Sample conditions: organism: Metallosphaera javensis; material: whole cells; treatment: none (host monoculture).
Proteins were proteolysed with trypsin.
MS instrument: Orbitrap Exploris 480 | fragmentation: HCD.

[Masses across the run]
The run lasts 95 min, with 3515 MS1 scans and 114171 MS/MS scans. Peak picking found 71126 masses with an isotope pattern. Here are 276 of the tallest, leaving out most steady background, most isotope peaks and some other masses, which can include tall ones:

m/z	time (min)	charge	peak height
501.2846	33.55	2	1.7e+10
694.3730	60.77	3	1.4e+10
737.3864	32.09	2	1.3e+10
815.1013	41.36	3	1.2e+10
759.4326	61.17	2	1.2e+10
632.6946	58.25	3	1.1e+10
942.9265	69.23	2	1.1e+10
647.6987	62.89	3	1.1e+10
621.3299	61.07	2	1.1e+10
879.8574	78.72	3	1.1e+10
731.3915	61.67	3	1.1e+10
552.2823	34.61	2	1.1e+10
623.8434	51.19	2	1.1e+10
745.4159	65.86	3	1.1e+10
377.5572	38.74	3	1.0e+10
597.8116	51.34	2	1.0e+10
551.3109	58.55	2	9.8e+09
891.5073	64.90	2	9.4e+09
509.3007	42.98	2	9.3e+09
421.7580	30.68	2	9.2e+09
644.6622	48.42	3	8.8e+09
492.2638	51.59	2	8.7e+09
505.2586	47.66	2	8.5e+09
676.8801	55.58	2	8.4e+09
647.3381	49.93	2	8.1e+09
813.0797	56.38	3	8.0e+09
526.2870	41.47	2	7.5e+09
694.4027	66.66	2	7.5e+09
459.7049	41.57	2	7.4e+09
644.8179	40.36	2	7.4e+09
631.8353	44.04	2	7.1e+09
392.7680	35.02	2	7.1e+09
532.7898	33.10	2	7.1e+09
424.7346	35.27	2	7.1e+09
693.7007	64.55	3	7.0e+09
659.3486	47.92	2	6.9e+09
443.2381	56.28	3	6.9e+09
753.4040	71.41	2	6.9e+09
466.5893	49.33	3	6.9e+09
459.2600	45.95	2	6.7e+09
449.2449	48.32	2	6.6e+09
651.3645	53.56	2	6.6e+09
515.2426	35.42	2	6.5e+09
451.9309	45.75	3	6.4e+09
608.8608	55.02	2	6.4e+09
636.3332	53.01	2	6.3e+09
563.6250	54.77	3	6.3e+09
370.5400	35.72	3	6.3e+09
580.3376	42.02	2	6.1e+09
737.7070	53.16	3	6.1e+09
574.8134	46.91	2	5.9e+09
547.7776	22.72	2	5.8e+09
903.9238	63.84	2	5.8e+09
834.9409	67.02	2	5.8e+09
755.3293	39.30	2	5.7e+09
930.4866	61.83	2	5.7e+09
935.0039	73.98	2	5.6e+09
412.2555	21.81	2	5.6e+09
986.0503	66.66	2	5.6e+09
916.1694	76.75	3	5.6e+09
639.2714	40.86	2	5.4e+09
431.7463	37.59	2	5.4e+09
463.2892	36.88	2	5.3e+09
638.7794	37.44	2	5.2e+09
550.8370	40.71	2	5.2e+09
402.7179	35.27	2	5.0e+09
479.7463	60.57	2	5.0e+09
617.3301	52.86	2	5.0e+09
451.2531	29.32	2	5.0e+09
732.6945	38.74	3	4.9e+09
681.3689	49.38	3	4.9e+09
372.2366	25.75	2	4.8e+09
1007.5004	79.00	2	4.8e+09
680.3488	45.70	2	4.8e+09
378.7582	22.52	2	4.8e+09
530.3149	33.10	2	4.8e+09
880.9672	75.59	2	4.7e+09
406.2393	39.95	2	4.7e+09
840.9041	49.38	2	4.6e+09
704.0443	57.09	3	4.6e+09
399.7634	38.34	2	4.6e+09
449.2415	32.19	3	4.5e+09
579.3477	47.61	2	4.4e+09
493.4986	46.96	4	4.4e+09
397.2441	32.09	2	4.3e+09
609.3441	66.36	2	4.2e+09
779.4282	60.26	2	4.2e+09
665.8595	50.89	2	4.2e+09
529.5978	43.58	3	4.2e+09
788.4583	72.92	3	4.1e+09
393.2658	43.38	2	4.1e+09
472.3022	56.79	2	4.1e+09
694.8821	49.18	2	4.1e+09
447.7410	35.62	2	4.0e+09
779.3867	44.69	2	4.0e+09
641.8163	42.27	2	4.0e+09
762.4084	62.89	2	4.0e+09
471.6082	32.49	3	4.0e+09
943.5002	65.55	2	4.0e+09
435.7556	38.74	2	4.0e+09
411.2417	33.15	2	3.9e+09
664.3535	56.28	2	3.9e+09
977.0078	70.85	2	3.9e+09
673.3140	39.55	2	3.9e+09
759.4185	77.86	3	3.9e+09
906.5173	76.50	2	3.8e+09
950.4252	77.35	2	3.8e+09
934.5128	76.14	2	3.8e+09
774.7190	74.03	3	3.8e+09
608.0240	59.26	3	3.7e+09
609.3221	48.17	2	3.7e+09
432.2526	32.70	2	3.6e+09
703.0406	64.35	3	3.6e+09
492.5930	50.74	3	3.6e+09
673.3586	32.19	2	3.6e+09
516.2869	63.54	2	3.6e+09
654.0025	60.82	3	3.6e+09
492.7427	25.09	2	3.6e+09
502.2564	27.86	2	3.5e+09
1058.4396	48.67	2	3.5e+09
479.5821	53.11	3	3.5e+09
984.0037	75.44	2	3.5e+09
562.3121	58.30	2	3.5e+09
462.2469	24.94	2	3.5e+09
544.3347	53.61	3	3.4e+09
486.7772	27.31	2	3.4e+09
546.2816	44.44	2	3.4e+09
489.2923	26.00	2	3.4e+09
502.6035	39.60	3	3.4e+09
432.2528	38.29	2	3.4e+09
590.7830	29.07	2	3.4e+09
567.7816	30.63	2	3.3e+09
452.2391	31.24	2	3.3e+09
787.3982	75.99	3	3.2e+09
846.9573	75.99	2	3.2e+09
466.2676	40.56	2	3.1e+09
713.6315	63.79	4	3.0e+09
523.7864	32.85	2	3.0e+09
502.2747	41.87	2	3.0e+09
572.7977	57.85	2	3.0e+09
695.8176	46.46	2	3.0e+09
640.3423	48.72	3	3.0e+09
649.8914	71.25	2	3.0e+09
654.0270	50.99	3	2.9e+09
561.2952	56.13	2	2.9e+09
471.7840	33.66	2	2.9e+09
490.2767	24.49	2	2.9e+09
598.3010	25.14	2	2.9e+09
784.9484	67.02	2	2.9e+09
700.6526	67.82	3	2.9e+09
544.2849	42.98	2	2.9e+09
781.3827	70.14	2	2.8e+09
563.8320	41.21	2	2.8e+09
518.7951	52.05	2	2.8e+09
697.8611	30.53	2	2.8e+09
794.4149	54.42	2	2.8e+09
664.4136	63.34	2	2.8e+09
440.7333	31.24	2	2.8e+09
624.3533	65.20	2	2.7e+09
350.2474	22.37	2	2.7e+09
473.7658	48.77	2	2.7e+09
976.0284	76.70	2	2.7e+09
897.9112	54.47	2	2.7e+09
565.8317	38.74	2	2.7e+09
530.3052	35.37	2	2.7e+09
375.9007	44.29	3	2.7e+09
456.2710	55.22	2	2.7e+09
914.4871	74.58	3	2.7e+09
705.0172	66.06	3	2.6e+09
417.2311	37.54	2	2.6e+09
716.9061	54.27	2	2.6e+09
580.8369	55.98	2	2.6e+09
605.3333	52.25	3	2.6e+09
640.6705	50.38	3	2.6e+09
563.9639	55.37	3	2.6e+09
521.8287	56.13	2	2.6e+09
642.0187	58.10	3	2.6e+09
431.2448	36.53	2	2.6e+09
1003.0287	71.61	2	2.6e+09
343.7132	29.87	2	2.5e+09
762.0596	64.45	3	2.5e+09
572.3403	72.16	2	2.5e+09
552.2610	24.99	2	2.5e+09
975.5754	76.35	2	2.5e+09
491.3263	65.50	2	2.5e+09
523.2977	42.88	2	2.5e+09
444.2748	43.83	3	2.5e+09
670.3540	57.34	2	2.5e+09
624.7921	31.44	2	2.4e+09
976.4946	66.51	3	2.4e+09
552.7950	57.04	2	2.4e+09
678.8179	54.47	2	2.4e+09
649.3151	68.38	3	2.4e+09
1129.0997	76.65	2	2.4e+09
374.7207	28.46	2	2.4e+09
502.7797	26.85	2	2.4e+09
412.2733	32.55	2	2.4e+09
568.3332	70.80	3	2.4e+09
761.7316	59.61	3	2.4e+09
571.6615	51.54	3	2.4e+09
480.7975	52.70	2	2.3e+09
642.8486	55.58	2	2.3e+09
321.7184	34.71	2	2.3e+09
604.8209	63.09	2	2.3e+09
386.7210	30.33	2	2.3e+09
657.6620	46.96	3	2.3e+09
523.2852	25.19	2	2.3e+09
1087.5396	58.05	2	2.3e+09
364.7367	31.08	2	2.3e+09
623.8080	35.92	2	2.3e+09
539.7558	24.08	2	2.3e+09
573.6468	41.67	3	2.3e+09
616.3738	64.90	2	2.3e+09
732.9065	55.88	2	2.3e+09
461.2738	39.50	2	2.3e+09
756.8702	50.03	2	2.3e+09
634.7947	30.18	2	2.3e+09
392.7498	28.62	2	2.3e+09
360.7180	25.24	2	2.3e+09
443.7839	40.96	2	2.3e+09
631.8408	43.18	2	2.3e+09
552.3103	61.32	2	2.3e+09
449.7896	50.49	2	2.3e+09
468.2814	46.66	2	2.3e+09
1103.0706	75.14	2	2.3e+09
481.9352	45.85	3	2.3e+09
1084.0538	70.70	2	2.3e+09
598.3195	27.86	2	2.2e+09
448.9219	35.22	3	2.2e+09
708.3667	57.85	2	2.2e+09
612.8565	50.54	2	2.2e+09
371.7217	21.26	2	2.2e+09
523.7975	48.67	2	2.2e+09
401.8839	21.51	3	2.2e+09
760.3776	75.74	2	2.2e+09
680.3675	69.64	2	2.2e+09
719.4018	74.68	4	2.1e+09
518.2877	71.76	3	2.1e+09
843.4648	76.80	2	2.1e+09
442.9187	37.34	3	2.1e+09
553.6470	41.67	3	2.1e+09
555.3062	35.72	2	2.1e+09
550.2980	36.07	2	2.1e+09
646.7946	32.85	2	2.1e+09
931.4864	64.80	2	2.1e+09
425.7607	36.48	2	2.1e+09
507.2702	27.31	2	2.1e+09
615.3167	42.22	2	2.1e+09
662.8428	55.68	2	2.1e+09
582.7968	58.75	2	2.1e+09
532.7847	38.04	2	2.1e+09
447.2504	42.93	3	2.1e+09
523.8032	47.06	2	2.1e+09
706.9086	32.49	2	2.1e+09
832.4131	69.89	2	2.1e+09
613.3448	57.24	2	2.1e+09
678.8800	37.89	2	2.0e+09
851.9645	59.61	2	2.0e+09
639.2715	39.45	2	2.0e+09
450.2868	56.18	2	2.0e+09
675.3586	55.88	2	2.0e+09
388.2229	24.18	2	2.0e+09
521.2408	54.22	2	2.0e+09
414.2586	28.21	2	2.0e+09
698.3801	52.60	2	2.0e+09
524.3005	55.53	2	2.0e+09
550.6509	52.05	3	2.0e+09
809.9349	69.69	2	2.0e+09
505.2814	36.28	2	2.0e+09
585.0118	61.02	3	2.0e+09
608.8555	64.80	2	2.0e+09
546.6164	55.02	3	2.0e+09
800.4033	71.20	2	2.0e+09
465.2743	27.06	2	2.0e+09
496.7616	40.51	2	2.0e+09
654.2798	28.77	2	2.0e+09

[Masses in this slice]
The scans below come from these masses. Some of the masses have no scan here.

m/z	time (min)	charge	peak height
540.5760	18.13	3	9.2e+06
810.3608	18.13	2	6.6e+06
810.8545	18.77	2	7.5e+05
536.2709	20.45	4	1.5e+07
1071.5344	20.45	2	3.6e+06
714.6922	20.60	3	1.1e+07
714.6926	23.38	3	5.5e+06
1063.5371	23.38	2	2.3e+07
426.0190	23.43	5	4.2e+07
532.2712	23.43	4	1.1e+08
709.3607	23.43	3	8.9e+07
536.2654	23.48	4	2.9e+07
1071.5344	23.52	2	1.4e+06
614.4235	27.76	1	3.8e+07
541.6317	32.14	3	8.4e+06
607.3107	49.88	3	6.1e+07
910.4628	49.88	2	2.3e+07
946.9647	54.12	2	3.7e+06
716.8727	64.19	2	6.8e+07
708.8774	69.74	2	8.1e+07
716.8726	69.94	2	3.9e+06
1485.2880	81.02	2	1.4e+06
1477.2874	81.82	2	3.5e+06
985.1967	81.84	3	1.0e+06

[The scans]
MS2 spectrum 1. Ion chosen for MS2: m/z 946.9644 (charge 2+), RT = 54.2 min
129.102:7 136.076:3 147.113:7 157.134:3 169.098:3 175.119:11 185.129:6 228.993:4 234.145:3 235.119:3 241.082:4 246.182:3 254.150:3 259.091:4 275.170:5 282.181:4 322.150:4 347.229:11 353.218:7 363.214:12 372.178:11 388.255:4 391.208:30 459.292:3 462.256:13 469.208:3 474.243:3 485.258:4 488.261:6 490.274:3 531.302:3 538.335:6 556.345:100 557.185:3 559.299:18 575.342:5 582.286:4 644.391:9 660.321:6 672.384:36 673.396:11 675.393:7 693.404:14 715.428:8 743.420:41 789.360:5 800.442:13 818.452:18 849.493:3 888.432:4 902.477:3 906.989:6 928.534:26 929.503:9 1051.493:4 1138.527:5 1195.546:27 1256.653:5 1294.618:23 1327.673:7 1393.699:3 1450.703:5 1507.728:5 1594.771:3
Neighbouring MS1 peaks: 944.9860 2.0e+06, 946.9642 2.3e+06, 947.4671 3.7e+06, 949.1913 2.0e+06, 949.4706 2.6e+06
Rank 1: LANSGGVVGSYVEWANNR (0.99)
Peak labels:
y10: 1195.546
y11: 1294.618
y1: 175.119
y5: 660.321
b2: 185.129
y13: 1450.703
y6: 789.360
y14: 1507.728
y9: 1138.527
b7-NH3: 582.286
y8: 1051.493
y7: 888.432
a2: 157.134
immonium Y: 136.076
y4: 474.243
y12: 1393.699
y15: 1594.771

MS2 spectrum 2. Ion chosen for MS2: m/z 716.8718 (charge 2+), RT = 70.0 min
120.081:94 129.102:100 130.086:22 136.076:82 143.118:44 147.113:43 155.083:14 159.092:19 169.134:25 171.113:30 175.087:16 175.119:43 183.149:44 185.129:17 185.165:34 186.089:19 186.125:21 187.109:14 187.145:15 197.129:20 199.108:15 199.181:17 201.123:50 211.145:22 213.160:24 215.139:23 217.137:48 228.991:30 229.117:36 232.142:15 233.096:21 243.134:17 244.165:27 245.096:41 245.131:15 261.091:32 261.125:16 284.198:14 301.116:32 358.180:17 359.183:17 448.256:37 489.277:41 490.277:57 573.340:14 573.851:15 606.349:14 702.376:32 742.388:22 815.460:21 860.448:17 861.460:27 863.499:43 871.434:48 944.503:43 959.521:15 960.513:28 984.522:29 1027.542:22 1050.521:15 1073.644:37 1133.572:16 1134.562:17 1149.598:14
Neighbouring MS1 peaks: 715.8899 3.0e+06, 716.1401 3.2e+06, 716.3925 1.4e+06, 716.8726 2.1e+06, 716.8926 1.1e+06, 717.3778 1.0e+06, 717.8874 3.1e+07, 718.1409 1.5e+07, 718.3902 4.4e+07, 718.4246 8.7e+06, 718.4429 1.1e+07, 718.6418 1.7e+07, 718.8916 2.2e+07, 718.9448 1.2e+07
Rank 1: VELM(ox)EIEEVIGR (0.90)
Peak labels:
a2: 201.123
y1: 175.119
y8: 944.503
b2: 229.117
y6: 702.376
y9-CH4SO: 1027.542
y7: 815.460
y2: 232.142
y5: 573.340

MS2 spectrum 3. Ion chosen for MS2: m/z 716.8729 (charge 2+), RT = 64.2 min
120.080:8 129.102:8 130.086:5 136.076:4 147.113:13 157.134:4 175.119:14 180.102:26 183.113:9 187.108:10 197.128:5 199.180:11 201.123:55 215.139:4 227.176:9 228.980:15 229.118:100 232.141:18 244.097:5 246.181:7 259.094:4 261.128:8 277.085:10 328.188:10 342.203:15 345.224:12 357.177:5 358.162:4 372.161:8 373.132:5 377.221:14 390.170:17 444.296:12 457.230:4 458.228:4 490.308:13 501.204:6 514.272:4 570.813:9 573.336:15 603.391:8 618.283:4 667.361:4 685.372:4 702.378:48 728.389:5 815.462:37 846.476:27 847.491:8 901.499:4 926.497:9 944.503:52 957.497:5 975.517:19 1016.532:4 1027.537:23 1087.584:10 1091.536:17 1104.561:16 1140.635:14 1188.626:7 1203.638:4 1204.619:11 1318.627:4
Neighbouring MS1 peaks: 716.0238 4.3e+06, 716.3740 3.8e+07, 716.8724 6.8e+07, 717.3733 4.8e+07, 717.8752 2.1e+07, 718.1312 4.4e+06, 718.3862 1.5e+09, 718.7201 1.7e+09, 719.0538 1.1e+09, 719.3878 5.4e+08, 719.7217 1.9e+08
The same precursor as scan 2, but 6 min earlier. Shared peaks include scan 2's b2, y1, y2, y5, y6, y7 and y8.
Rank 1: VELM(ox)EIEEVIGR (0.99)
Peak labels:
b2: 229.118
a2: 201.123
y8: 944.503
y6: 702.378
y7: 815.462
y9-CH4SO: 1027.537
y2: 232.141
int ELM(ox): 390.170
y9: 1091.536
b3: 342.203
y5: 573.336
y1: 175.119
y3: 345.224
y4: 444.296
y10: 1204.619
int M(ox)E: 277.085
y8-H2O: 926.497
int LM(ox): 261.128
int ELM(ox)-H2O: 372.161
int EEV: 358.162
int EE: 259.094
b5: 618.283

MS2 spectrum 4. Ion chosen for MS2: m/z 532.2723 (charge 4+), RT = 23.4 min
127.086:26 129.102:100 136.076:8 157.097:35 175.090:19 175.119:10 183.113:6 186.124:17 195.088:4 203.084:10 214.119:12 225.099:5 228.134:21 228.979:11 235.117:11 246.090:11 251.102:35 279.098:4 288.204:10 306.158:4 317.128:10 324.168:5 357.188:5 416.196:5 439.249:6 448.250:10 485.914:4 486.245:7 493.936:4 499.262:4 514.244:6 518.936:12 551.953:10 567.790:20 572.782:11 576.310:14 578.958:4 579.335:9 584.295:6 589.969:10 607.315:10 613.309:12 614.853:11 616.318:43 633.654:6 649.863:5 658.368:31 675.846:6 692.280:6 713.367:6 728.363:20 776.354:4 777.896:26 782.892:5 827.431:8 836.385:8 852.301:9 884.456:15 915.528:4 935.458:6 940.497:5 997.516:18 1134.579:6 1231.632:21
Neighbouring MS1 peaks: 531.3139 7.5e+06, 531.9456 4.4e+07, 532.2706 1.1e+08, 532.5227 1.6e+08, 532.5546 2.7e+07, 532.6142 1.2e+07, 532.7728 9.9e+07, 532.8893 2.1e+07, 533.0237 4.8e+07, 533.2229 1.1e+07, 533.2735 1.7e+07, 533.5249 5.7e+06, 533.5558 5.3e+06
Rank 1: GVAMNVVSHPHGGGLHQSVSR (0.99)
Peak labels:
a2: 129.102
y12^2+: 616.318
b2: 157.097
y15^2+: 777.896
b3: 228.134
y12: 1231.632
y14^2+: 728.363
y11^2+: 567.790
int AM-CO: 175.090
y10: 997.516
int NV-CO: 186.124
y17^2+: 884.456
y5: 576.310
y15^3+: 518.936
int NV: 214.119
int HP: 235.117
int MN: 246.090
y17^3+: 589.969
y16^3+: 551.953
int AM: 203.084
y4: 448.250
y1: 175.119
int AMN: 317.128
y12-H2O^2+: 607.315
y16^2+: 827.431
y14^3+ 13C: 486.245
y6: 713.367
y11: 1134.579
y13-H2O^2+: 675.846
y18^3+: 633.654
y9: 940.497
int VAMN: 416.196
y6^2+: 357.188
int SH: 225.099
int VSH: 324.168
y14^3+: 485.914
int VSH-H2O: 306.158
y10^2+: 499.262
int HG: 195.088

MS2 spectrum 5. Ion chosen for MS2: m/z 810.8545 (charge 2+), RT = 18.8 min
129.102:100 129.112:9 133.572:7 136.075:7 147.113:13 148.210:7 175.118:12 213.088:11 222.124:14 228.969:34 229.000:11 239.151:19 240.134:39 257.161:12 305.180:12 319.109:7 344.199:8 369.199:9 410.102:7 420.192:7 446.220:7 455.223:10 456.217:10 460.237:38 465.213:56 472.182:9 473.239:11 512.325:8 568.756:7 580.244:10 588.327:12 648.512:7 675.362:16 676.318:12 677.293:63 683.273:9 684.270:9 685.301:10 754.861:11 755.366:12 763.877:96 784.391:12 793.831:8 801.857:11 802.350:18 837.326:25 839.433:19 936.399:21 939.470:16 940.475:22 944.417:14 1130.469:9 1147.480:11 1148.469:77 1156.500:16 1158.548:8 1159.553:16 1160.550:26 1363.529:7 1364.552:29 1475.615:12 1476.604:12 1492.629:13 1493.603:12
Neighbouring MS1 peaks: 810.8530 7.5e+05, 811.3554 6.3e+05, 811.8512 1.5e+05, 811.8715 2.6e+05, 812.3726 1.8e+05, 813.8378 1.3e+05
Rank 1: KQSEPDVC(cam)PN(deam)C(cam)GTK (0.99)
Peak labels:
y1-H2O: 129.102
y10: 1148.469
y6: 677.293
y4: 465.213
b2-NH3: 240.134
y12: 1364.552
y7: 837.326
y8: 936.399
b2-H2O: 239.151
precursor-NH3^2+: 802.350
b10: 1156.500
b8: 944.417
y13: 1492.629
y1: 147.113
b2: 257.161
y3: 305.180
b7: 784.391
b4: 473.239
precursor-H2O^2+: 801.857
int PD: 213.088
b4-NH3: 456.217
b4-H2O: 455.223
y5: 580.244
int PDVC(cam)PN(deam): 684.270
y10-H2O: 1130.469
b3: 344.199
int C(cam)GT: 319.109

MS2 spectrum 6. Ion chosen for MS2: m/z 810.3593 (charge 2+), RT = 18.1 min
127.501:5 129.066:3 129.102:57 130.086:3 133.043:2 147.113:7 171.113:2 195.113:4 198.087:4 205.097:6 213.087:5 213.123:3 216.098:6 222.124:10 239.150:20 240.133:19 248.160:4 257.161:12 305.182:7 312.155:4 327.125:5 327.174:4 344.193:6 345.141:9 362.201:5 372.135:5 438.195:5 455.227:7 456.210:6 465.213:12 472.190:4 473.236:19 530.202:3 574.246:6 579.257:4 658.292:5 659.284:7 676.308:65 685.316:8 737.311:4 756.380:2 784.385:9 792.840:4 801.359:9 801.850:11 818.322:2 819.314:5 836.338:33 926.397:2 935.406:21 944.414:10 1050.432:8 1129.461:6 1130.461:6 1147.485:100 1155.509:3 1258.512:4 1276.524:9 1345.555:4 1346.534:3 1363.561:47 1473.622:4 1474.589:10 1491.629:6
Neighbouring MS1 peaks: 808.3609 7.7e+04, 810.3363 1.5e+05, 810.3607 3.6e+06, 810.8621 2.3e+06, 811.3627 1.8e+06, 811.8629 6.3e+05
Compared with scan 5, the neutral mass is about 0.99 Da lighter. Recurring here: scan 5's b2, b3, b4, b7, b8, y1, y3 and y4. Moved by the same mass: scan 5's b10 to 1155.509, y5 to 579.257, y6 to 676.308, y7 to 836.338, y8 to 935.406.
Rank 1: KQSEPDVC(cam)PNC(cam)GTK (0.99)
Peak labels:
y10: 1147.485
y6: 676.308
y1-H2O: 129.102
y12: 1363.561
y7: 836.338
y8: 935.406
b2-H2O: 239.150
b2-NH3: 240.133
b4: 473.236
b2: 257.161
y4: 465.213
precursor-NH3^2+: 801.850
b8: 944.414
y13-NH3: 1474.589
b7: 784.385
precursor-H2O^2+: 801.359
y11: 1276.524
int QSE: 345.141
b6: 685.316
y9: 1050.432
y3: 305.182
y1: 147.113
b4-H2O: 455.227
y6-NH3: 659.284
y13: 1491.629
y10-NH3: 1130.461
b4-NH3: 456.210
y10^2+: 574.246
b3: 344.193
int QS: 216.098
y7-NH3: 819.314
int PD: 213.087
int C(cam)PN: 372.135
y6-H2O: 658.292
int PDVC(cam): 472.190
y11-H2O: 1258.512
y2: 248.160
y12-H2O: 1345.555
b13: 1473.622
b13^2+: 737.311
int PDV: 312.155
y5: 579.257
int QS-H2O: 198.087
y1-NH3: 130.086
y12-NH3: 1346.534
b10: 1155.509
int PNC(cam)GT: 530.202
immonium C(cam): 133.043
y7-H2O: 818.322
b8-H2O: 926.397

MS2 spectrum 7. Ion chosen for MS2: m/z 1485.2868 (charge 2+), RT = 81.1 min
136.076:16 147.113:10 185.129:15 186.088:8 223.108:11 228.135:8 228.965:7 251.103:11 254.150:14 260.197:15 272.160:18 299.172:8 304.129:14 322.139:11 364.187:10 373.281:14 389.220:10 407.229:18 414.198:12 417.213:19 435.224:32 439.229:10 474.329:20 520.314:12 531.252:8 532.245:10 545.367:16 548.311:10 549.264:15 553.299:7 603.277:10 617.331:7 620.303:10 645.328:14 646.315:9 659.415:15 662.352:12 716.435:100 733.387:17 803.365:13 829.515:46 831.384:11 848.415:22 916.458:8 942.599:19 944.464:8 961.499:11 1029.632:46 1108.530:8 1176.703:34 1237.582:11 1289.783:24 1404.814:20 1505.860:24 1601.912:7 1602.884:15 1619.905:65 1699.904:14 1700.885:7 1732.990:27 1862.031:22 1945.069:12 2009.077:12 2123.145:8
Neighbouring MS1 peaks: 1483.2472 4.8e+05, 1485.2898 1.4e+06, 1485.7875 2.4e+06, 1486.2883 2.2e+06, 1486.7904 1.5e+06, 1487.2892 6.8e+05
Rank 1: IASYLNADLM(ox)EINTDLFSLIGNATLLK (0.99)
Peak labels:
y7: 716.435
y15: 1619.905
y8: 829.515
y10: 1029.632
y11: 1176.703
b4: 435.224
y16: 1732.990
y12: 1289.783
y14: 1505.860
b8: 848.415
y17: 1862.031
y4: 474.329
y13: 1404.814
b4-H2O: 417.213
y9: 942.599
b3: 272.160
a4: 407.229
b7: 733.387
y5: 545.367
immonium Y: 136.076
y6: 659.415
y2: 260.197
b2: 185.129
y15-NH3: 1602.884
int ASY-H2O: 304.129
b6-NH3: 645.328
b3-H2O: 254.150
y3: 373.281
y18: 2009.077
int LNAD: 414.198
a5: 520.314
y18-CH4SO: 1945.069
b6: 662.352
int SY: 251.103
b11: 1237.582
int SY-CO: 223.108
b9: 961.499
int ASY: 322.139
b8-NH3: 831.384
b5: 548.311
y1: 147.113
int SYL: 364.187
int NA: 186.088
int LN: 228.135
b10: 1108.530
int LNA: 299.172

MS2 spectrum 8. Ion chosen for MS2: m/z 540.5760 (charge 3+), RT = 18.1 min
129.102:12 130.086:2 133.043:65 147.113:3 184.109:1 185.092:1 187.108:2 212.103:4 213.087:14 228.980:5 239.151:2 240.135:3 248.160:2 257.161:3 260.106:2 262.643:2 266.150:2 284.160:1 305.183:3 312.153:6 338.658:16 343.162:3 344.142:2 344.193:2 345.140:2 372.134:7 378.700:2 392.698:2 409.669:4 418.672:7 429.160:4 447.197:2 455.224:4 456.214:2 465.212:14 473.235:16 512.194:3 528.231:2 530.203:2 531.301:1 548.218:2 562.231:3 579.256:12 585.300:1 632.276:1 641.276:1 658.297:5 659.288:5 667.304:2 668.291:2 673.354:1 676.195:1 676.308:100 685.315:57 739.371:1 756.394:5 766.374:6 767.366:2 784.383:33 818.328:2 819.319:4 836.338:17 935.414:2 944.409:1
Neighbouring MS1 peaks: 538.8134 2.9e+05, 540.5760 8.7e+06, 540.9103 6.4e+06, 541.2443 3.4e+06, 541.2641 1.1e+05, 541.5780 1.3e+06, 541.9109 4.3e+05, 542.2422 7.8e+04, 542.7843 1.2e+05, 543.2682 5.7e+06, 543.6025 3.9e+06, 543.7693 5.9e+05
Same neutral mass as scan 6, at another charge and at about the same time. Shared peaks include that scan's y1, y2, y3, y4, y5, y6, y7 and y8.
Rank 1: KQSEPDVC(cam)PNC(cam)GTK (0.99)
Peak labels:
y6: 676.308
immonium C(cam): 133.043
b6: 685.315
b7: 784.383
y7: 836.338
b4: 473.235
y6^2+: 338.658
y4: 465.212
int PD: 213.087
y5: 579.256
y1-H2O: 129.102
int C(cam)PN: 372.134
y7^2+: 418.672
int PDV: 312.153
b7-H2O: 766.374
y6-H2O: 658.297
a7: 756.394
y6-NH3: 659.288
int PN: 212.103
y7-NH3: 819.319
y7-H2O^2+: 409.669
b4-H2O: 455.224
int SEPD: 429.160
b2-NH3: 240.135
y3: 305.183
y1: 147.113
y5-NH3: 562.231
b2: 257.161
b6^2+: 343.162
b7^2+: 392.698
int QSE: 345.140
y8: 935.414
b6-NH3: 668.291
y2: 248.160
int VC(cam): 260.106
b6-H2O: 667.304
b2-H2O: 239.151
y1-NH3: 130.086
int PNC(cam)GT: 530.203
y7-H2O: 818.328
b3: 344.193
y4-H2O: 447.197
b8: 944.409
int PN-CO: 184.109
int PD-CO: 185.092

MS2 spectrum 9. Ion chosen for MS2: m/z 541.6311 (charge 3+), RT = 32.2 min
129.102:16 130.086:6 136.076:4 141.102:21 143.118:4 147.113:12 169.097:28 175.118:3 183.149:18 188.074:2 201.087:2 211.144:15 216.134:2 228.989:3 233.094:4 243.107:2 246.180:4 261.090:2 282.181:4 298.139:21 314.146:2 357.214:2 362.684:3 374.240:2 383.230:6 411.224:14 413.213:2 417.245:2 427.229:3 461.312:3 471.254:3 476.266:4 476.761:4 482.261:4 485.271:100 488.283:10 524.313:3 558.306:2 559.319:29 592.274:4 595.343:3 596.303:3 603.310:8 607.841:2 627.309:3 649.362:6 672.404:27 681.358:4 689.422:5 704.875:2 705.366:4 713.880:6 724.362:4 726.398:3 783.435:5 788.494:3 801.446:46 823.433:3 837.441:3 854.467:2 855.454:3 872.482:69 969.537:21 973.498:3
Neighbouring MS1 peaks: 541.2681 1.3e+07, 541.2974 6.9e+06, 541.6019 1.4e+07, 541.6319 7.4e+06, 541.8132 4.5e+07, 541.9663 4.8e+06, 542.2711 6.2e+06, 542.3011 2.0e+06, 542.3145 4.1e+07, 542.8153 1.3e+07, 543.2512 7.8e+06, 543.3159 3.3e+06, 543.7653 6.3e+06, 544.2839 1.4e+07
Rank 1: YKGQDLEVDISKVK as its M+1 isotope (0.85); else something unlisted (0.15)
Peak labels:
y6-NH3: 672.404
y1-H2O: 129.102
y1: 147.113
y1-NH3: 130.086
y6: 689.422
y2: 246.180
b6: 705.366
b5: 592.274
immonium Y: 136.076
y4: 461.312
y7: 788.494

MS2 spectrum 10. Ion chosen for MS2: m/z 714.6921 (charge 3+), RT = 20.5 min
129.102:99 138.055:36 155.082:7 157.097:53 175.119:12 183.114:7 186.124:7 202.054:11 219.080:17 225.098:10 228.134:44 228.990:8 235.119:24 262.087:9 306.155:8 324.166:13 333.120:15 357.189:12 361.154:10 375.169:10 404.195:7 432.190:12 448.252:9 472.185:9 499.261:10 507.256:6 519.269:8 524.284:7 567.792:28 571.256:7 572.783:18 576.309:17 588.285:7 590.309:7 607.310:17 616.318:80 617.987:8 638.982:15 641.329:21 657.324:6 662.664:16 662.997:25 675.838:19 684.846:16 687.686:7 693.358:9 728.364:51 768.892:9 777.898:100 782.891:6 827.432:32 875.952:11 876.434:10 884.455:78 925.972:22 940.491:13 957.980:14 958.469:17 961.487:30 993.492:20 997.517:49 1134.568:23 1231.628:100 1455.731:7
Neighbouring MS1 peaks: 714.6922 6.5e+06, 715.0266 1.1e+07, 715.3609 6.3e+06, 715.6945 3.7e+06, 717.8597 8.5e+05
Relative to scan 4, the neutral mass is about 15.99 Da heavier. Shared peaks include that scan's y11, y11^2+, y12, y12^2+, y14^2+, y15^2+, y16^2+ and y17^2+. Moved by the same mass, divided by the ion's charge: scan 4's y18^3+ to 638.982.
Rank 1: GVAM(ox)NVVSHPHGGGLHQSVSR (0.99)
Peak labels:
y15^2+: 777.898
y12: 1231.628
a2: 129.102
y12^2+: 616.318
y17^2+: 884.455
b2: 157.097
y14^2+: 728.364
y10: 997.517
b3: 228.134
y16^2+: 827.432
y19-CH4SO^2+: 961.487
y11^2+: 567.792
y19^3+ 13C: 662.997
int HP: 235.119
y11: 1134.568
y18-CH4SO^2+: 925.972
y19^2+: 993.492
y13-H2O^2+: 675.838
y5: 576.309
int AM(ox): 219.080
y12-H2O^2+: 607.310
y13^2+: 684.846
y19^3+: 662.664
int AM(ox)N: 333.120
y18^3+: 638.982
y18^2+: 957.980
y9: 940.491
int VSH: 324.166
int VAM(ox)N: 432.190
y6^2+: 357.189
y1: 175.119
y10^2+: 499.261
int SH: 225.098
int M(ox)NV: 361.154
b4: 375.169
int M(ox)N: 262.087
y4: 448.252
b5-NH3: 472.185
precursor-CH4SO^3+: 693.358
y15-H2O^2+: 768.892
int VSH-H2O: 306.155
int PHGGGL: 519.269
b6: 588.285
b6-CH4SO: 524.284
b6-NH3: 571.256
y14: 1455.731

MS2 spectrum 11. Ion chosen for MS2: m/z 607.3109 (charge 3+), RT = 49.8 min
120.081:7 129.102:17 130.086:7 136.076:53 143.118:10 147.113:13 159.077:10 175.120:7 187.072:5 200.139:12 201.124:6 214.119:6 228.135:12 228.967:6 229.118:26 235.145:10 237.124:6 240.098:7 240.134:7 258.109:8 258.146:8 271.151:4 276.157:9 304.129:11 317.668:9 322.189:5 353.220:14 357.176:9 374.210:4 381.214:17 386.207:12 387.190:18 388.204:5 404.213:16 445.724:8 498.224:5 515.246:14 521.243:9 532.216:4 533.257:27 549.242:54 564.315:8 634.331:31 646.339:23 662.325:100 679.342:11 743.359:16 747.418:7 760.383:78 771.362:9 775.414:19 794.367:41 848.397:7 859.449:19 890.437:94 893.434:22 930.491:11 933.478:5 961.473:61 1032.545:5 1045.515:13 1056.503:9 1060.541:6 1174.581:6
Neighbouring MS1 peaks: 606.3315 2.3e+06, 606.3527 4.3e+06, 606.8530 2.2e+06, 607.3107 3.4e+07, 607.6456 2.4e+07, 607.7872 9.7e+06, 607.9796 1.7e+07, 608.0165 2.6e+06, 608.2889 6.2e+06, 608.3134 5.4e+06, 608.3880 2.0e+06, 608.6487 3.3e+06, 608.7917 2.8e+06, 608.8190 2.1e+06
Rank 1: NRDYILDAVNLEQEK (0.99)
Peak labels:
b5: 662.325
b7: 890.437
y6: 760.383
b8: 961.473
b4: 549.242
immonium Y: 136.076
a5: 634.331
y4: 533.257
int LD: 229.118
y5: 646.339
b6: 775.414
y7: 859.449
y3-NH3: 387.190
y1-H2O: 129.102
y6-NH3: 743.359
y3: 404.213
y4-H2O: 515.246
y9: 1045.515
y1: 147.113
int NL: 228.135
y3-H2O: 386.207
int NL-CO: 200.139
y8: 930.491
int DA-CO: 159.077
y2: 276.157
int NLE: 357.176
a4: 521.243
int EQ: 258.109
b7^2+: 445.724
y2-H2O: 258.146
y1-NH3: 130.086
int EQ-H2O: 240.098
a6: 747.418
int VN: 214.119
b10: 1174.581
int LD-CO: 201.124
b9: 1060.541
int DA: 187.072
b6^2+: 388.204
a8: 933.478
a9: 1032.545
b4-NH3: 532.216
b2: 271.151

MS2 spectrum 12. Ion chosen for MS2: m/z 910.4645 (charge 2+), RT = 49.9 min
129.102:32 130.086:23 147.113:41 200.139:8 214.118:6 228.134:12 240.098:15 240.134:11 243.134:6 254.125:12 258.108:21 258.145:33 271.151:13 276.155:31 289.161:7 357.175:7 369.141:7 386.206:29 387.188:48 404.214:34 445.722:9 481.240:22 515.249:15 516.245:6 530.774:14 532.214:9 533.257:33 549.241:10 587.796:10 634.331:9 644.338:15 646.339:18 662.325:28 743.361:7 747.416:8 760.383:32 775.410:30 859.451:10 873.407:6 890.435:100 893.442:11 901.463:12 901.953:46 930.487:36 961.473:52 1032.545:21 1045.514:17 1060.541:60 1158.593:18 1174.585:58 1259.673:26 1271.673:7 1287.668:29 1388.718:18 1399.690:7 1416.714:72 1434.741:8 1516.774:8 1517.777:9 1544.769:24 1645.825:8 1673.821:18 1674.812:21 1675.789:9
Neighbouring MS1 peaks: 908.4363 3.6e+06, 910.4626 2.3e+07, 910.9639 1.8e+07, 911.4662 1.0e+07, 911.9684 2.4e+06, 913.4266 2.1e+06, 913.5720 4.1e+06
The same neutral mass as scan 11, in a different charge state and at about the same time. Recurring here: scan 11's y2, y3, y4, y5, y6, y7, y8 and y9.
Rank 1: NRDYILDAVNLEQEK (0.99)
Peak labels:
b7: 890.435
b12: 1416.714
b9: 1060.541
b10: 1174.585
b8: 961.473
y3-NH3: 387.188
precursor-NH3^2+: 901.953
y1: 147.113
y8: 930.487
y3: 404.214
y2-H2O: 258.145
y4: 533.257
y6: 760.383
y1-H2O: 129.102
y2: 276.155
b6: 775.410
b11: 1287.668
y3-H2O: 386.206
b5: 662.325
a11: 1259.673
b13: 1544.769
y1-NH3: 130.086
b8^2+: 481.240
b14 13C: 1674.812
a9: 1032.545
int EQ: 258.108
y5: 646.339
y10: 1158.593
a12: 1388.718
b14: 1673.821
y9: 1045.514
int EQ-H2O: 240.098
y4-H2O: 515.249
b11^2+: 644.338
b9^2+: 530.774
b2: 271.151
int NL: 228.134
b2-NH3: 254.125
precursor-H2O^2+: 901.463
b10^2+: 587.796
b4: 549.241
y7: 859.451
b7^2+: 445.722
a5: 634.331
a13 13C: 1517.777
b4-NH3: 532.214
y12: 1434.741
a13: 1516.774
int NL-CO: 200.139
a14: 1645.825
a6: 747.416
y11: 1271.673
y6-NH3: 743.361
b12-NH3: 1399.690
int NLE: 357.175
int VN: 214.118
int LE: 243.134
b7-NH3: 873.407

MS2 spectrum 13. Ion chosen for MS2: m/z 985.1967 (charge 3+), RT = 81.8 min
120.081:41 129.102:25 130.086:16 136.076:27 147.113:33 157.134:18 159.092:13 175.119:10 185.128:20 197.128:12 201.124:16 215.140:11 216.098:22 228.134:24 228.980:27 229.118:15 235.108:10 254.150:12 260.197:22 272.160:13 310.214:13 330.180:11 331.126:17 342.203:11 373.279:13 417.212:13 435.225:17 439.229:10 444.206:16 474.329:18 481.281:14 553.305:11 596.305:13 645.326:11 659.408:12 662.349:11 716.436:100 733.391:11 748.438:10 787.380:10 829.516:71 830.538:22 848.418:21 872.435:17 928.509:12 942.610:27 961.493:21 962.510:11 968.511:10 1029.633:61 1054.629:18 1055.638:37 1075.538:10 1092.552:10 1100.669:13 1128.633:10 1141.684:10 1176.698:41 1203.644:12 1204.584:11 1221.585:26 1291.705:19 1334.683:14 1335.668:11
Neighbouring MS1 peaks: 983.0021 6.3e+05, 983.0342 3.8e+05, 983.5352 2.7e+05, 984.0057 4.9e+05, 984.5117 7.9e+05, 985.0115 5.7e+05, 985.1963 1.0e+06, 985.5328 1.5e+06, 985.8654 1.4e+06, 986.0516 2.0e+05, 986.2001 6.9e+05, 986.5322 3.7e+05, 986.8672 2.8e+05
Against scan 7, this peptide measures about 15.99 Da lighter. The peaks in common include scan 7's y3, y4, y6, y7, y8, y9, y10 and y11. Shifted by that mass: scan 7's b10 to 1092.552, b11 to 1221.585.
Rank 1: IASYLNADLMEINTDLFSLIGNATLLK (0.90)
Peak labels:
y7: 716.436
y8: 829.516
y10: 1029.633
y11: 1176.698
immonium F: 120.081
y1: 147.113
y9: 942.610
immonium Y: 136.076
b11: 1221.585
y1-H2O: 129.102
int LN: 228.134
int NT: 216.098
y2: 260.197
b8: 848.418
b9: 961.493
b2: 185.128
a2: 157.134
y4: 474.329
b4: 435.225
int NTD: 331.126
y1-NH3: 130.086
int SL: 201.124
int DL: 229.118
b12: 1334.683
b4-H2O: 417.212
b3: 272.160
y3: 373.279
int TL-H2O: 197.128
y6: 659.408
y22^2+: 1203.644
b3-H2O: 254.150
b6: 662.349
b6-NH3: 645.326
b7: 733.391
int TL: 215.140
b10: 1092.552
int FS: 235.108

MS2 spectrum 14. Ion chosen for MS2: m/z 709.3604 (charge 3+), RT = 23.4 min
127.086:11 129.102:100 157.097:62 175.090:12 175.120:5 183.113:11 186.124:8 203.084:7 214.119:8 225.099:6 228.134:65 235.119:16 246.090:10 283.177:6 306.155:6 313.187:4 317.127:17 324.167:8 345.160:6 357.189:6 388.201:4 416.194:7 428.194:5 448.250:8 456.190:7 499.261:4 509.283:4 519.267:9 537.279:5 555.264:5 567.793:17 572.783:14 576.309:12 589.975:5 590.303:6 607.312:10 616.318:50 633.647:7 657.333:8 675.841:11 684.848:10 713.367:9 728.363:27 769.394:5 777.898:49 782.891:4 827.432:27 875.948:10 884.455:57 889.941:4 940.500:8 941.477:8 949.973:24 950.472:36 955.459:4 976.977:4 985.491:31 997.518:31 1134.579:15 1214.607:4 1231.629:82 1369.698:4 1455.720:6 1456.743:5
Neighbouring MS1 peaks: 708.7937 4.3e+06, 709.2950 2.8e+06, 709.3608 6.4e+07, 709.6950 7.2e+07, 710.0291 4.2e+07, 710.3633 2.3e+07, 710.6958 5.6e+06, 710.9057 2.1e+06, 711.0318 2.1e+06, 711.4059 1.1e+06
The same neutral mass as scan 4, in a different charge state and at about the same time. Recurring here: that scan's y11^2+, y12, y12^2+, y14^2+, y15^2+, y16^2+, y17^2+ and y18^3+.
Rank 1: GVAMNVVSHPHGGGLHQSVSR (0.99)
Peak labels:
a2: 129.102
y12: 1231.629
b3: 228.134
b2: 157.097
y17^2+: 884.455
y12^2+: 616.318
y15^2+: 777.898
y18^2+ 13C: 950.472
y19^2+: 985.491
y10: 997.518
y14^2+: 728.363
y16^2+: 827.432
y18^2+: 949.973
y11^2+: 567.793
int AMN: 317.127
int HP: 235.119
y11: 1134.579
int AM-CO: 175.090
y5: 576.309
y13-H2O^2+: 675.841
y17-NH3^2+: 875.948
y12-H2O^2+: 607.312
int MN: 246.090
y13^2+: 684.848
y6: 713.367
int PHGGGL: 519.267
y9: 940.500
y19^3+: 657.333
int NV-CO: 186.124
y4: 448.250
int VSH: 324.167
int NV: 214.119
int VAMN: 416.194
int AM: 203.084
b5-NH3: 456.190
y18^3+: 633.647
int SH: 225.099
int VSH-H2O: 306.155
int MNV: 345.160
y6^2+: 357.189
y14: 1455.720
y1: 175.120
b6-NH3: 555.264
y19-NH3^2+: 976.977
y12-NH3: 1214.607
y10^2+: 499.261
int NVV: 313.187

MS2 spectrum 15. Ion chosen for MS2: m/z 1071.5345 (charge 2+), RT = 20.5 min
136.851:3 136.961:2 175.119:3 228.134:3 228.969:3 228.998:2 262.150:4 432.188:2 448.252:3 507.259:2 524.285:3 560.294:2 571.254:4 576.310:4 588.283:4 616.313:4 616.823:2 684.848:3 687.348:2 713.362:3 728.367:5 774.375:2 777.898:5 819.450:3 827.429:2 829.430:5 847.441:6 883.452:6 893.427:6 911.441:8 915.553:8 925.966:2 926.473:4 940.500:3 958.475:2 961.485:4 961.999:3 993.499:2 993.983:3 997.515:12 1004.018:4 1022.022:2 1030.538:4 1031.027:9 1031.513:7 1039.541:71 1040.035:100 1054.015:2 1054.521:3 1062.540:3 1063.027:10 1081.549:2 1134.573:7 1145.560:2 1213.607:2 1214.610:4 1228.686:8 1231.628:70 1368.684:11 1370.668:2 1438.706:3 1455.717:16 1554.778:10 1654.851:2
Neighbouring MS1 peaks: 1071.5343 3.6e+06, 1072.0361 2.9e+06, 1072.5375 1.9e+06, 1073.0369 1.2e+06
The same neutral mass as scan 10, in a different charge state and at about the same time. The peaks in common include scan 10's y12, y12^2+, y13^2+, y14, y14^2+, y15^2+, y16^2+ and y19^2+.
Rank 1: GVAM(ox)NVVSHPHGGGLHQSVSR (0.99)
Peak labels:
precursor-CH4SO^2+ 13C: 1040.035
precursor-CH4SO^2+: 1039.541
y12: 1231.628
y14: 1455.717
y10: 997.515
y13: 1368.684
y15: 1554.778
precursor-NH3^2+: 1063.027
b9: 911.441
y11: 1134.573
b9-CH4SO: 847.441
b9-H2O: 893.427
y15^2+: 777.898
y14^2+: 728.367
y12^2+: 616.313
y5: 576.310
y12-NH3: 1214.610
b6: 588.283
y2: 262.150
b6-NH3: 571.254
y19-CH4SO^2+: 961.485
b3: 228.134
y6: 713.362
precursor-H2O^2+: 1062.540
b6-CH4SO: 524.285
y4: 448.252
y14-NH3: 1438.706
y13^2+: 684.848
y9: 940.500
y1: 175.119
b8: 774.375
b11-CH4SO: 1081.549
b7: 687.348
y16^2+: 827.429
y12-H2O: 1213.607
y19^2+: 993.499
b11: 1145.560
int VAM(ox)N: 432.188

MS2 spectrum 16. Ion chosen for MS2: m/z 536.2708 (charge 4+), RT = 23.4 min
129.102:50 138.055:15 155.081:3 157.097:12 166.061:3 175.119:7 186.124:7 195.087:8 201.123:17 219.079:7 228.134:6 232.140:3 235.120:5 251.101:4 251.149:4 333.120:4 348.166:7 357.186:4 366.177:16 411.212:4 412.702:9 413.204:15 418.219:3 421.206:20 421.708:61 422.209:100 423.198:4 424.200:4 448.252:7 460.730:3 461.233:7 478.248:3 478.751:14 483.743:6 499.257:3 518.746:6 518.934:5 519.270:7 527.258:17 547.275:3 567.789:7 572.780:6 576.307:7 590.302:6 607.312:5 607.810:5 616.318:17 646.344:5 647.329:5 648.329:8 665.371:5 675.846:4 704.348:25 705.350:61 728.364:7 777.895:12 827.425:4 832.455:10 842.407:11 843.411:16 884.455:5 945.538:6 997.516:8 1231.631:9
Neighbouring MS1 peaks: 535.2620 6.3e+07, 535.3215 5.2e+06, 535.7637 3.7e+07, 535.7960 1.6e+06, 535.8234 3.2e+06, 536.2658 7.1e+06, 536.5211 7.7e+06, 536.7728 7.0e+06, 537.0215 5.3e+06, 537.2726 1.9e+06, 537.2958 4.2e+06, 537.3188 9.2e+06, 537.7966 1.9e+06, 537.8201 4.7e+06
The same neutral mass as scan 15, at another charge, but 3 min later. Recurring here: that scan's y4, y5, y10, y12, y12^2+, y14^2+, y15^2+ and y16^2+.
Rank 1: GVAM(ox)NVVSHPHGGGLHQSVSR (0.99)
Peak labels:
a2: 129.102
y12^2+: 616.318
b2: 157.097
y15^2+: 777.895
y12: 1231.631
y10: 997.516
y5: 576.307
y4: 448.252
int PHGGGL: 519.270
y11^2+: 567.789
y1: 175.119
y14^2+: 728.364
b3: 228.134
y15^3+: 518.934
y17^2+: 884.455
y12-NH3^2+: 607.810
y12-H2O^2+: 607.312
y16^2+: 827.425
y13-H2O^2+: 675.846
y12^3+: 411.212
int AM(ox)N: 333.120
y6^2+: 357.186
y10^2+: 499.257
Further peaks fit a co-eluting peptide: DLHGTQWGR/2 at m/z 535.26, with y2 232.140, b3 366.177, y3 418.219, b4 423.198, y5 647.329, y6 704.348

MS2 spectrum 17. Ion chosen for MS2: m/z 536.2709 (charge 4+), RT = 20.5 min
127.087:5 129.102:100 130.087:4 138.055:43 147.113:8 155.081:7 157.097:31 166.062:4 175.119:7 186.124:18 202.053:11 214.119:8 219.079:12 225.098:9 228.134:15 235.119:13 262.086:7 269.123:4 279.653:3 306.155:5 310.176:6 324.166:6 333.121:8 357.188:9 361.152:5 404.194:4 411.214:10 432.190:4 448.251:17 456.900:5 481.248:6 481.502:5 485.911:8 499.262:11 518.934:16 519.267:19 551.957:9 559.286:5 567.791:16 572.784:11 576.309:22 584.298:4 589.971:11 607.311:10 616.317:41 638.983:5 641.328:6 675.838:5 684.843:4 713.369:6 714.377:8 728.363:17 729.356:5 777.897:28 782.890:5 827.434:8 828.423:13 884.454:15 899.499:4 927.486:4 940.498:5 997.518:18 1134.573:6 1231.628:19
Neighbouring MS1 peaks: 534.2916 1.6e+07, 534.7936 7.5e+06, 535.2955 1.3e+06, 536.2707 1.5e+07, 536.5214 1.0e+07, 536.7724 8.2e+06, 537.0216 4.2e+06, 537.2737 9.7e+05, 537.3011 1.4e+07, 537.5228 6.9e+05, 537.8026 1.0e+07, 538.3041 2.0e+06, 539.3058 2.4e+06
The same neutral mass as scan 10, in a different charge state and at about the same time. Shared peaks include that scan's y12, y12^2+, y13^2+, y14^2+, y15^2+, y16^2+, y17^2+ and y18^3+.
Rank 1: GVAM(ox)NVVSHPHGGGLHQSVSR (0.99)
Peak labels:
a2: 129.102
y12^2+: 616.317
b2: 157.097
y15^2+: 777.897
y5: 576.309
int PHGGGL: 519.267
y12: 1231.628
int NV-CO: 186.124
y10: 997.518
y4: 448.251
y14^2+: 728.363
y11^2+: 567.791
y15^3+: 518.934
b3: 228.134
y17^2+: 884.454
int HP: 235.119
int AM(ox): 219.079
y17^3+: 589.971
y10^2+: 499.262
y12^3+: 411.214
y12-H2O^2+: 607.311
y6^2+: 357.188
int SH: 225.098
y16^3+: 551.957
int AM(ox)N: 333.121
int NV: 214.119
y16^2+: 827.434
y14^3+: 485.911
y1: 175.119
int M(ox)N: 262.086
y6: 713.369
y11: 1134.573
int VSH: 324.166
int VSH-H2O: 306.155
y13^3+: 456.900
y18^3+: 638.983
y9: 940.498
int M(ox)NV: 361.152
y5-NH3: 559.286
y13-H2O^2+: 675.838
y13^2+: 684.843
int VAM(ox)N: 432.190
y5-H2O^2+: 279.653

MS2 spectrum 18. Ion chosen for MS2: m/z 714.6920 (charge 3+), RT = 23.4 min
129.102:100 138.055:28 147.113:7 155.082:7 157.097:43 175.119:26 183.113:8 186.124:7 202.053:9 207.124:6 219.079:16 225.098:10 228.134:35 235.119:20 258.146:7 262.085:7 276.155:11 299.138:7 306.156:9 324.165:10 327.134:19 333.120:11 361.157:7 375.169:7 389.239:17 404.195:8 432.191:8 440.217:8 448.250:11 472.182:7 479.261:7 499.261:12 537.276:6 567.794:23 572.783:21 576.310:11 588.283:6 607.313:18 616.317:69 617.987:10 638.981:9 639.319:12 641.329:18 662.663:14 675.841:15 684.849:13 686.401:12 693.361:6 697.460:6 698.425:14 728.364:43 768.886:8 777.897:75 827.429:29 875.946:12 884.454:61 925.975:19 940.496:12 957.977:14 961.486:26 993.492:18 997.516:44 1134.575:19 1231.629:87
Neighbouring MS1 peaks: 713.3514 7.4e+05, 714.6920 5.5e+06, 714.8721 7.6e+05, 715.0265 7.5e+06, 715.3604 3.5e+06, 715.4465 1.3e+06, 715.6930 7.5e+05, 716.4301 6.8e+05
The same neutral mass as scan 16, in a different charge state and at about the same time. The peaks in common include scan 16's y10^2+, y11^2+, y12, y12^2+, y14^2+, y15^2+, y16^2+ and y17^2+.
Rank 1: GVAM(ox)NVVSHPHGGGLHQSVSR (0.99)
Peak labels:
a2: 129.102
y12: 1231.629
y15^2+: 777.897
y12^2+: 616.317
y17^2+: 884.454
y10: 997.516
y14^2+: 728.364
b2: 157.097
b3: 228.134
y16^2+: 827.429
y1: 175.119
y19-CH4SO^2+: 961.486
y11^2+: 567.794
int HP: 235.119
y11: 1134.575
y18-CH4SO^2+: 925.975
y19^2+: 993.492
y12-H2O^2+: 607.313
int AM(ox): 219.079
y13-H2O^2+: 675.841
y18^2+: 957.977
y19^3+: 662.663
y13^2+: 684.849
y17-NH3^2+: 875.946
y18^3+ 13C: 639.319
y9: 940.496
y10^2+: 499.261
y5: 576.310
y4: 448.250
int AM(ox)N: 333.120
int VSH: 324.165
int SH: 225.098
y18^3+: 638.981
int VSH-H2O: 306.156
int VAM(ox)N: 432.191
y15-H2O^2+: 768.886
b4: 375.169
int M(ox)N: 262.085
b5-NH3: 472.182
b6: 588.283
precursor-CH4SO^3+: 693.361
int HP-CO: 207.124

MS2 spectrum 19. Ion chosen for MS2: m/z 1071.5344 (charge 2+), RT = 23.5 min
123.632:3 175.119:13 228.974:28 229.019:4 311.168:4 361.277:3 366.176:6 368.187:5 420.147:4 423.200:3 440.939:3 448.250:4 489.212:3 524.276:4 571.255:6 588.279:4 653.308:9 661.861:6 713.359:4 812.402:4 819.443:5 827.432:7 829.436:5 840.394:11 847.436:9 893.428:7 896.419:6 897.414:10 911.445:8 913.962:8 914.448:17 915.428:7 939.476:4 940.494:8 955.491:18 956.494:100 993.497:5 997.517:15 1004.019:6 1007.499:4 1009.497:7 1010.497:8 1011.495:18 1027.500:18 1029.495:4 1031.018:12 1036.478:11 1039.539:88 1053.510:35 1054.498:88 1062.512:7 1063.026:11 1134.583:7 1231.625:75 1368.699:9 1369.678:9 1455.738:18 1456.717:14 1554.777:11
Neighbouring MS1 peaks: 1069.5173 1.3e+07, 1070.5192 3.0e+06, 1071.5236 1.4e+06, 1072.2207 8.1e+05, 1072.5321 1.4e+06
The same neutral mass as scan 18, in a different charge state and at about the same time. Recurring here: that scan's y1, y4, y9, y10, y11, y12, y16^2+ and y19^2+.
Rank 1: GVAM(ox)NVVSHPHGGGLHQSVSR (0.99)
Peak labels:
precursor-CH4SO^2+: 1039.539
y12: 1231.625
y14: 1455.738
y10: 997.517
y1: 175.119
precursor-NH3^2+: 1063.026
y15: 1554.777
y13: 1368.699
b9-CH4SO: 847.436
b9: 911.445
y9: 940.494
y11: 1134.583
b9-H2O: 893.428
precursor-H2O^2+: 1062.512
y16^2+: 827.432
b6-NH3: 571.255
y19^2+: 993.497
b6: 588.279
y4: 448.250
y6: 713.359
b5: 489.212

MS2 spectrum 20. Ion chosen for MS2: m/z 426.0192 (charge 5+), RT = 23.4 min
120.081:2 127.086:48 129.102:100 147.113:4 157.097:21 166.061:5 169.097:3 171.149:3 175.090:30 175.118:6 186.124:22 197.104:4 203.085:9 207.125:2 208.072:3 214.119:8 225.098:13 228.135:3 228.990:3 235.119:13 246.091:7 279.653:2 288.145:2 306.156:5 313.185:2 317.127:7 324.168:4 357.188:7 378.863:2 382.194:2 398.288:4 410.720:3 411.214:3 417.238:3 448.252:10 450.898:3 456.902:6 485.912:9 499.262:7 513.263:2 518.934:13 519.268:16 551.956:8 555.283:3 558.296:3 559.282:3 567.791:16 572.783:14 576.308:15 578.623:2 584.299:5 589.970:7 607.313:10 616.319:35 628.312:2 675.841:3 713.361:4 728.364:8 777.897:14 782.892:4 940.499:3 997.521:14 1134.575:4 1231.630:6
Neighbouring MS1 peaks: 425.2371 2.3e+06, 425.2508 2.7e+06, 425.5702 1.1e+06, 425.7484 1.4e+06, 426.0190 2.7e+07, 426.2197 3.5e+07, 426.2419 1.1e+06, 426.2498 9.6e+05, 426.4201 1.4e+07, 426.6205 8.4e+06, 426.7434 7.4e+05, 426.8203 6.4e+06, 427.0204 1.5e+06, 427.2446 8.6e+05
The same neutral mass as scan 14, in a different charge state and at about the same time. The peaks in common include scan 14's y10, y10^2+, y11, y11^2+, y12, y12^2+, y14^2+ and y15^2+.
Rank 1: GVAMNVVSHPHGGGLHQSVSR (0.99)
Peak labels:
a2: 129.102
y12^2+: 616.319
int AM-CO: 175.090
int NV-CO: 186.124
b2: 157.097
y11^2+: 567.791
int PHGGGL: 519.268
y5: 576.308
y15^2+: 777.897
y10: 997.521
int SH: 225.098
y15^3+: 518.934
int HP: 235.119
y4: 448.252
y12-H2O^2+: 607.313
y14^3+: 485.912
int AM: 203.085
int NV: 214.119
y16^3+: 551.956
y14^2+: 728.364
y6^2+: 357.188
y17^3+: 589.970
int MN: 246.091
y10^2+: 499.262
int AMN: 317.127
y13^3+: 456.902
y12: 1231.630
y1: 175.118
int VSH-H2O: 306.156
int VSH: 324.168
int SH-CO: 197.104
y11: 1134.575
b3: 228.135
y12^3+: 411.214
y13-H2O^2+: 675.841
y5-H2O: 558.296
y5-NH3: 559.282
y9: 940.499
int HP-CO: 207.125
int NVV: 313.185
y5-H2O^2+: 279.653
y11^3+: 378.863

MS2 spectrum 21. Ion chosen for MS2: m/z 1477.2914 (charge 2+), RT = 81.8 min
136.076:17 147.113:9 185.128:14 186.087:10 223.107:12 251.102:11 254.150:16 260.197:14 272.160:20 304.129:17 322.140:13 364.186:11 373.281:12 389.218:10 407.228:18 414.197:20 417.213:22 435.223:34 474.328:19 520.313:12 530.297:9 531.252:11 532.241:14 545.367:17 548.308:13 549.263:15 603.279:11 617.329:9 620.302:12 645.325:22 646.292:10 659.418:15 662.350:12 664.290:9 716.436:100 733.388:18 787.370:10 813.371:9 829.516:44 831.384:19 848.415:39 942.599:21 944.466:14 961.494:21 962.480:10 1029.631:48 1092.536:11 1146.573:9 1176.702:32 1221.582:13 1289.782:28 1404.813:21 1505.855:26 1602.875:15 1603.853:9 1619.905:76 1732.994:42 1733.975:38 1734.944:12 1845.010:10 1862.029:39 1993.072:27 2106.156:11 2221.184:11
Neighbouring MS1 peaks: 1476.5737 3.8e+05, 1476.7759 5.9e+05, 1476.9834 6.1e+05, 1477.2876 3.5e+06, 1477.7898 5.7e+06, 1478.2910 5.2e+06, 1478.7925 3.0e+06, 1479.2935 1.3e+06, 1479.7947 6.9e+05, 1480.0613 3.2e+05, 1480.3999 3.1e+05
The same neutral mass as scan 13, in a different charge state and at about the same time. Recurring here: scan 13's y2, y3, y4, y7, y8, y9, y10 and y11.
Rank 1: IASYLNADLMEINTDLFSLIGNATLLK (0.90)
Peak labels:
y7: 716.436
y15: 1619.905
y10: 1029.631
y8: 829.516
y16: 1732.994
b8: 848.415
y17: 1862.029
b4: 435.223
y11: 1176.702
y12: 1289.782
y18: 1993.072
y14: 1505.855
b6-NH3: 645.325
b4-H2O: 417.213
b9: 961.494
y9: 942.599
y13: 1404.813
b3: 272.160
int LNAD: 414.197
y4: 474.328
b8-NH3: 831.384
a4: 407.228
b7: 733.388
y5: 545.367
int ASY-H2O: 304.129
immonium Y: 136.076
b3-H2O: 254.150
y15-NH3: 1602.875
b2: 185.128
y2: 260.197
b9-NH3: 944.466
int ASY: 322.140
b5: 548.308
b11: 1221.582
y3: 373.281
b6: 662.350
a5: 520.313
int SY-CO: 223.107
int SYL: 364.186
int SY: 251.102
b10: 1092.536
y19: 2106.156
y20: 2221.184
y17-NH3: 1845.010
int NA: 186.087
b5-H2O: 530.297
y1: 147.113

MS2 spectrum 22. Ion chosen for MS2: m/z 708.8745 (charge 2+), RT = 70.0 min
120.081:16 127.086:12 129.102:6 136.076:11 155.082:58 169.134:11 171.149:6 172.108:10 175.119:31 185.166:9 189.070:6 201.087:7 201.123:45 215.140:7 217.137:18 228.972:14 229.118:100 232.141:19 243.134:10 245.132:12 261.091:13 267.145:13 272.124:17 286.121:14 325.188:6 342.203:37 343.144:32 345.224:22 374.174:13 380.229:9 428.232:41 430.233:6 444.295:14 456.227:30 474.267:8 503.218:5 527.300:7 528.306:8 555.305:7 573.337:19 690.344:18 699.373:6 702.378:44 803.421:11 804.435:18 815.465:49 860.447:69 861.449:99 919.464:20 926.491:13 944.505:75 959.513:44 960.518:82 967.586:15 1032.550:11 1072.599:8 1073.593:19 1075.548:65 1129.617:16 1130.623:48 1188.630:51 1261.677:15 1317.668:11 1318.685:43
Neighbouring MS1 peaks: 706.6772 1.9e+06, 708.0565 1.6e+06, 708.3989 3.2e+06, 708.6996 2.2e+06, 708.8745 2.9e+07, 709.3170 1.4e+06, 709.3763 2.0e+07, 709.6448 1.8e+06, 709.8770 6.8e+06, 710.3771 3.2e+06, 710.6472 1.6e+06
Against scan 2, the neutral mass is about 15.99 Da lighter. Shared peaks include that scan's b2, y1, y2, y5, y6, y7 and y8.
Rank 1: VELMEIEEVIGR (0.99)
Peak labels:
b2: 229.118
y8: 944.505
y9: 1075.548
y10: 1188.630
y7: 815.465
a2: 201.123
y6: 702.378
b3: 342.203
y1: 175.119
y3: 345.224
y5: 573.337
y2: 232.141
y4: 444.295
y8-H2O: 926.491
int ELM: 374.174
y11: 1317.668
int ELME: 503.218

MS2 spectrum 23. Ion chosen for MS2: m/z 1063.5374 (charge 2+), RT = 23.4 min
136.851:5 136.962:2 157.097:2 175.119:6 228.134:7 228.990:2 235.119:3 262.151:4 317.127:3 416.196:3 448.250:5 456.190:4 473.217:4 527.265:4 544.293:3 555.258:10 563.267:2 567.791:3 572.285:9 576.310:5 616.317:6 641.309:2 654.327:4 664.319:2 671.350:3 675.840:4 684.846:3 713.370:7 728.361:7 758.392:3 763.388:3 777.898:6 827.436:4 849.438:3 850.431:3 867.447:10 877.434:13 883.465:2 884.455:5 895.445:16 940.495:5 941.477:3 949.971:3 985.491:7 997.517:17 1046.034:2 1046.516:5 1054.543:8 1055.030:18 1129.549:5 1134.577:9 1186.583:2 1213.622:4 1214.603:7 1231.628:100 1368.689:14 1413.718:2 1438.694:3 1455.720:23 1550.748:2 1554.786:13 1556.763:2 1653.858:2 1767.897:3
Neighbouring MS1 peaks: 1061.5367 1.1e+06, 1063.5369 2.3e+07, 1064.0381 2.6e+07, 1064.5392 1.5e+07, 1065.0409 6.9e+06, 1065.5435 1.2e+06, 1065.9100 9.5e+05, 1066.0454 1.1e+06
Same neutral mass as scan 4, in a different charge state and at about the same time. Shared peaks include that scan's y11, y11^2+, y12, y12^2+, y14^2+, y15^2+, y16^2+ and y17^2+.
Rank 1: GVAMNVVSHPHGGGLHQSVSR (0.99)
Peak labels:
y12: 1231.628
y14: 1455.720
precursor-NH3^2+: 1055.030
y10: 997.517
b9: 895.445
y13: 1368.689
y15: 1554.786
b9-H2O: 877.434
b6-NH3: 555.258
a9: 867.447
b6: 572.285
y11: 1134.577
b3: 228.134
y6: 713.370
y12-NH3: 1214.603
y14^2+: 728.361
y19^2+: 985.491
y12^2+: 616.317
y15^2+: 777.898
y1: 175.119
y9: 940.495
y17^2+: 884.455
y5: 576.310
b11: 1129.549
y4: 448.250
b5-NH3: 456.190
y16^2+: 827.436
y13-H2O^2+: 675.840
y12-H2O: 1213.622
b5: 473.217
y2: 262.151
b7-NH3: 654.327
y13^2+: 684.846
y18^2+: 949.971
int VAMN: 416.196
int HP: 235.119
b7: 671.350
y17: 1767.897
y14-NH3: 1438.694
y11^2+: 567.791
b8: 758.392
a6: 544.293
int AMN: 317.127
y16: 1653.858
b2: 157.097
b12: 1186.583
y8: 883.465
b15: 1413.718

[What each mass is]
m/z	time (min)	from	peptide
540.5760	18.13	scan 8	KQSEPDVC(cam)PNC(cam)GTK
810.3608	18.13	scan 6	KQSEPDVC(cam)PNC(cam)GTK
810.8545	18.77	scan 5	KQSEPDVC(cam)PN(deam)C(cam)GTK
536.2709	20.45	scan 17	GVAM(ox)NVVSHPHGGGLHQSVSR
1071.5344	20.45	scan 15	GVAM(ox)NVVSHPHGGGLHQSVSR
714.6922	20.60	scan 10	GVAM(ox)NVVSHPHGGGLHQSVSR
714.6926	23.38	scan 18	GVAM(ox)NVVSHPHGGGLHQSVSR
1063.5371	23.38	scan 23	GVAMNVVSHPHGGGLHQSVSR
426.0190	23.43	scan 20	GVAMNVVSHPHGGGLHQSVSR
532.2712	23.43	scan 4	GVAMNVVSHPHGGGLHQSVSR
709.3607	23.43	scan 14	GVAMNVVSHPHGGGLHQSVSR
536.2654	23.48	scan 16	GVAM(ox)NVVSHPHGGGLHQSVSR
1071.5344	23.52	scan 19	GVAM(ox)NVVSHPHGGGLHQSVSR
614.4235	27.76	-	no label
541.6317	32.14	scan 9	YKGQDLEVDISKVK as its M+1 isotope
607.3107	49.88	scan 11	NRDYILDAVNLEQEK
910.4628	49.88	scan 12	NRDYILDAVNLEQEK
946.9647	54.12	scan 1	LANSGGVVGSYVEWANNR
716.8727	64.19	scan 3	VELM(ox)EIEEVIGR
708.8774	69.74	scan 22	VELMEIEEVIGR
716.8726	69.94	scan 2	VELM(ox)EIEEVIGR
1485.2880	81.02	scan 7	IASYLNADLM(ox)EINTDLFSLIGNATLLK
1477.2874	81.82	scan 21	IASYLNADLMEINTDLFSLIGNATLLK
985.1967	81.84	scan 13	IASYLNADLMEINTDLFSLIGNATLLK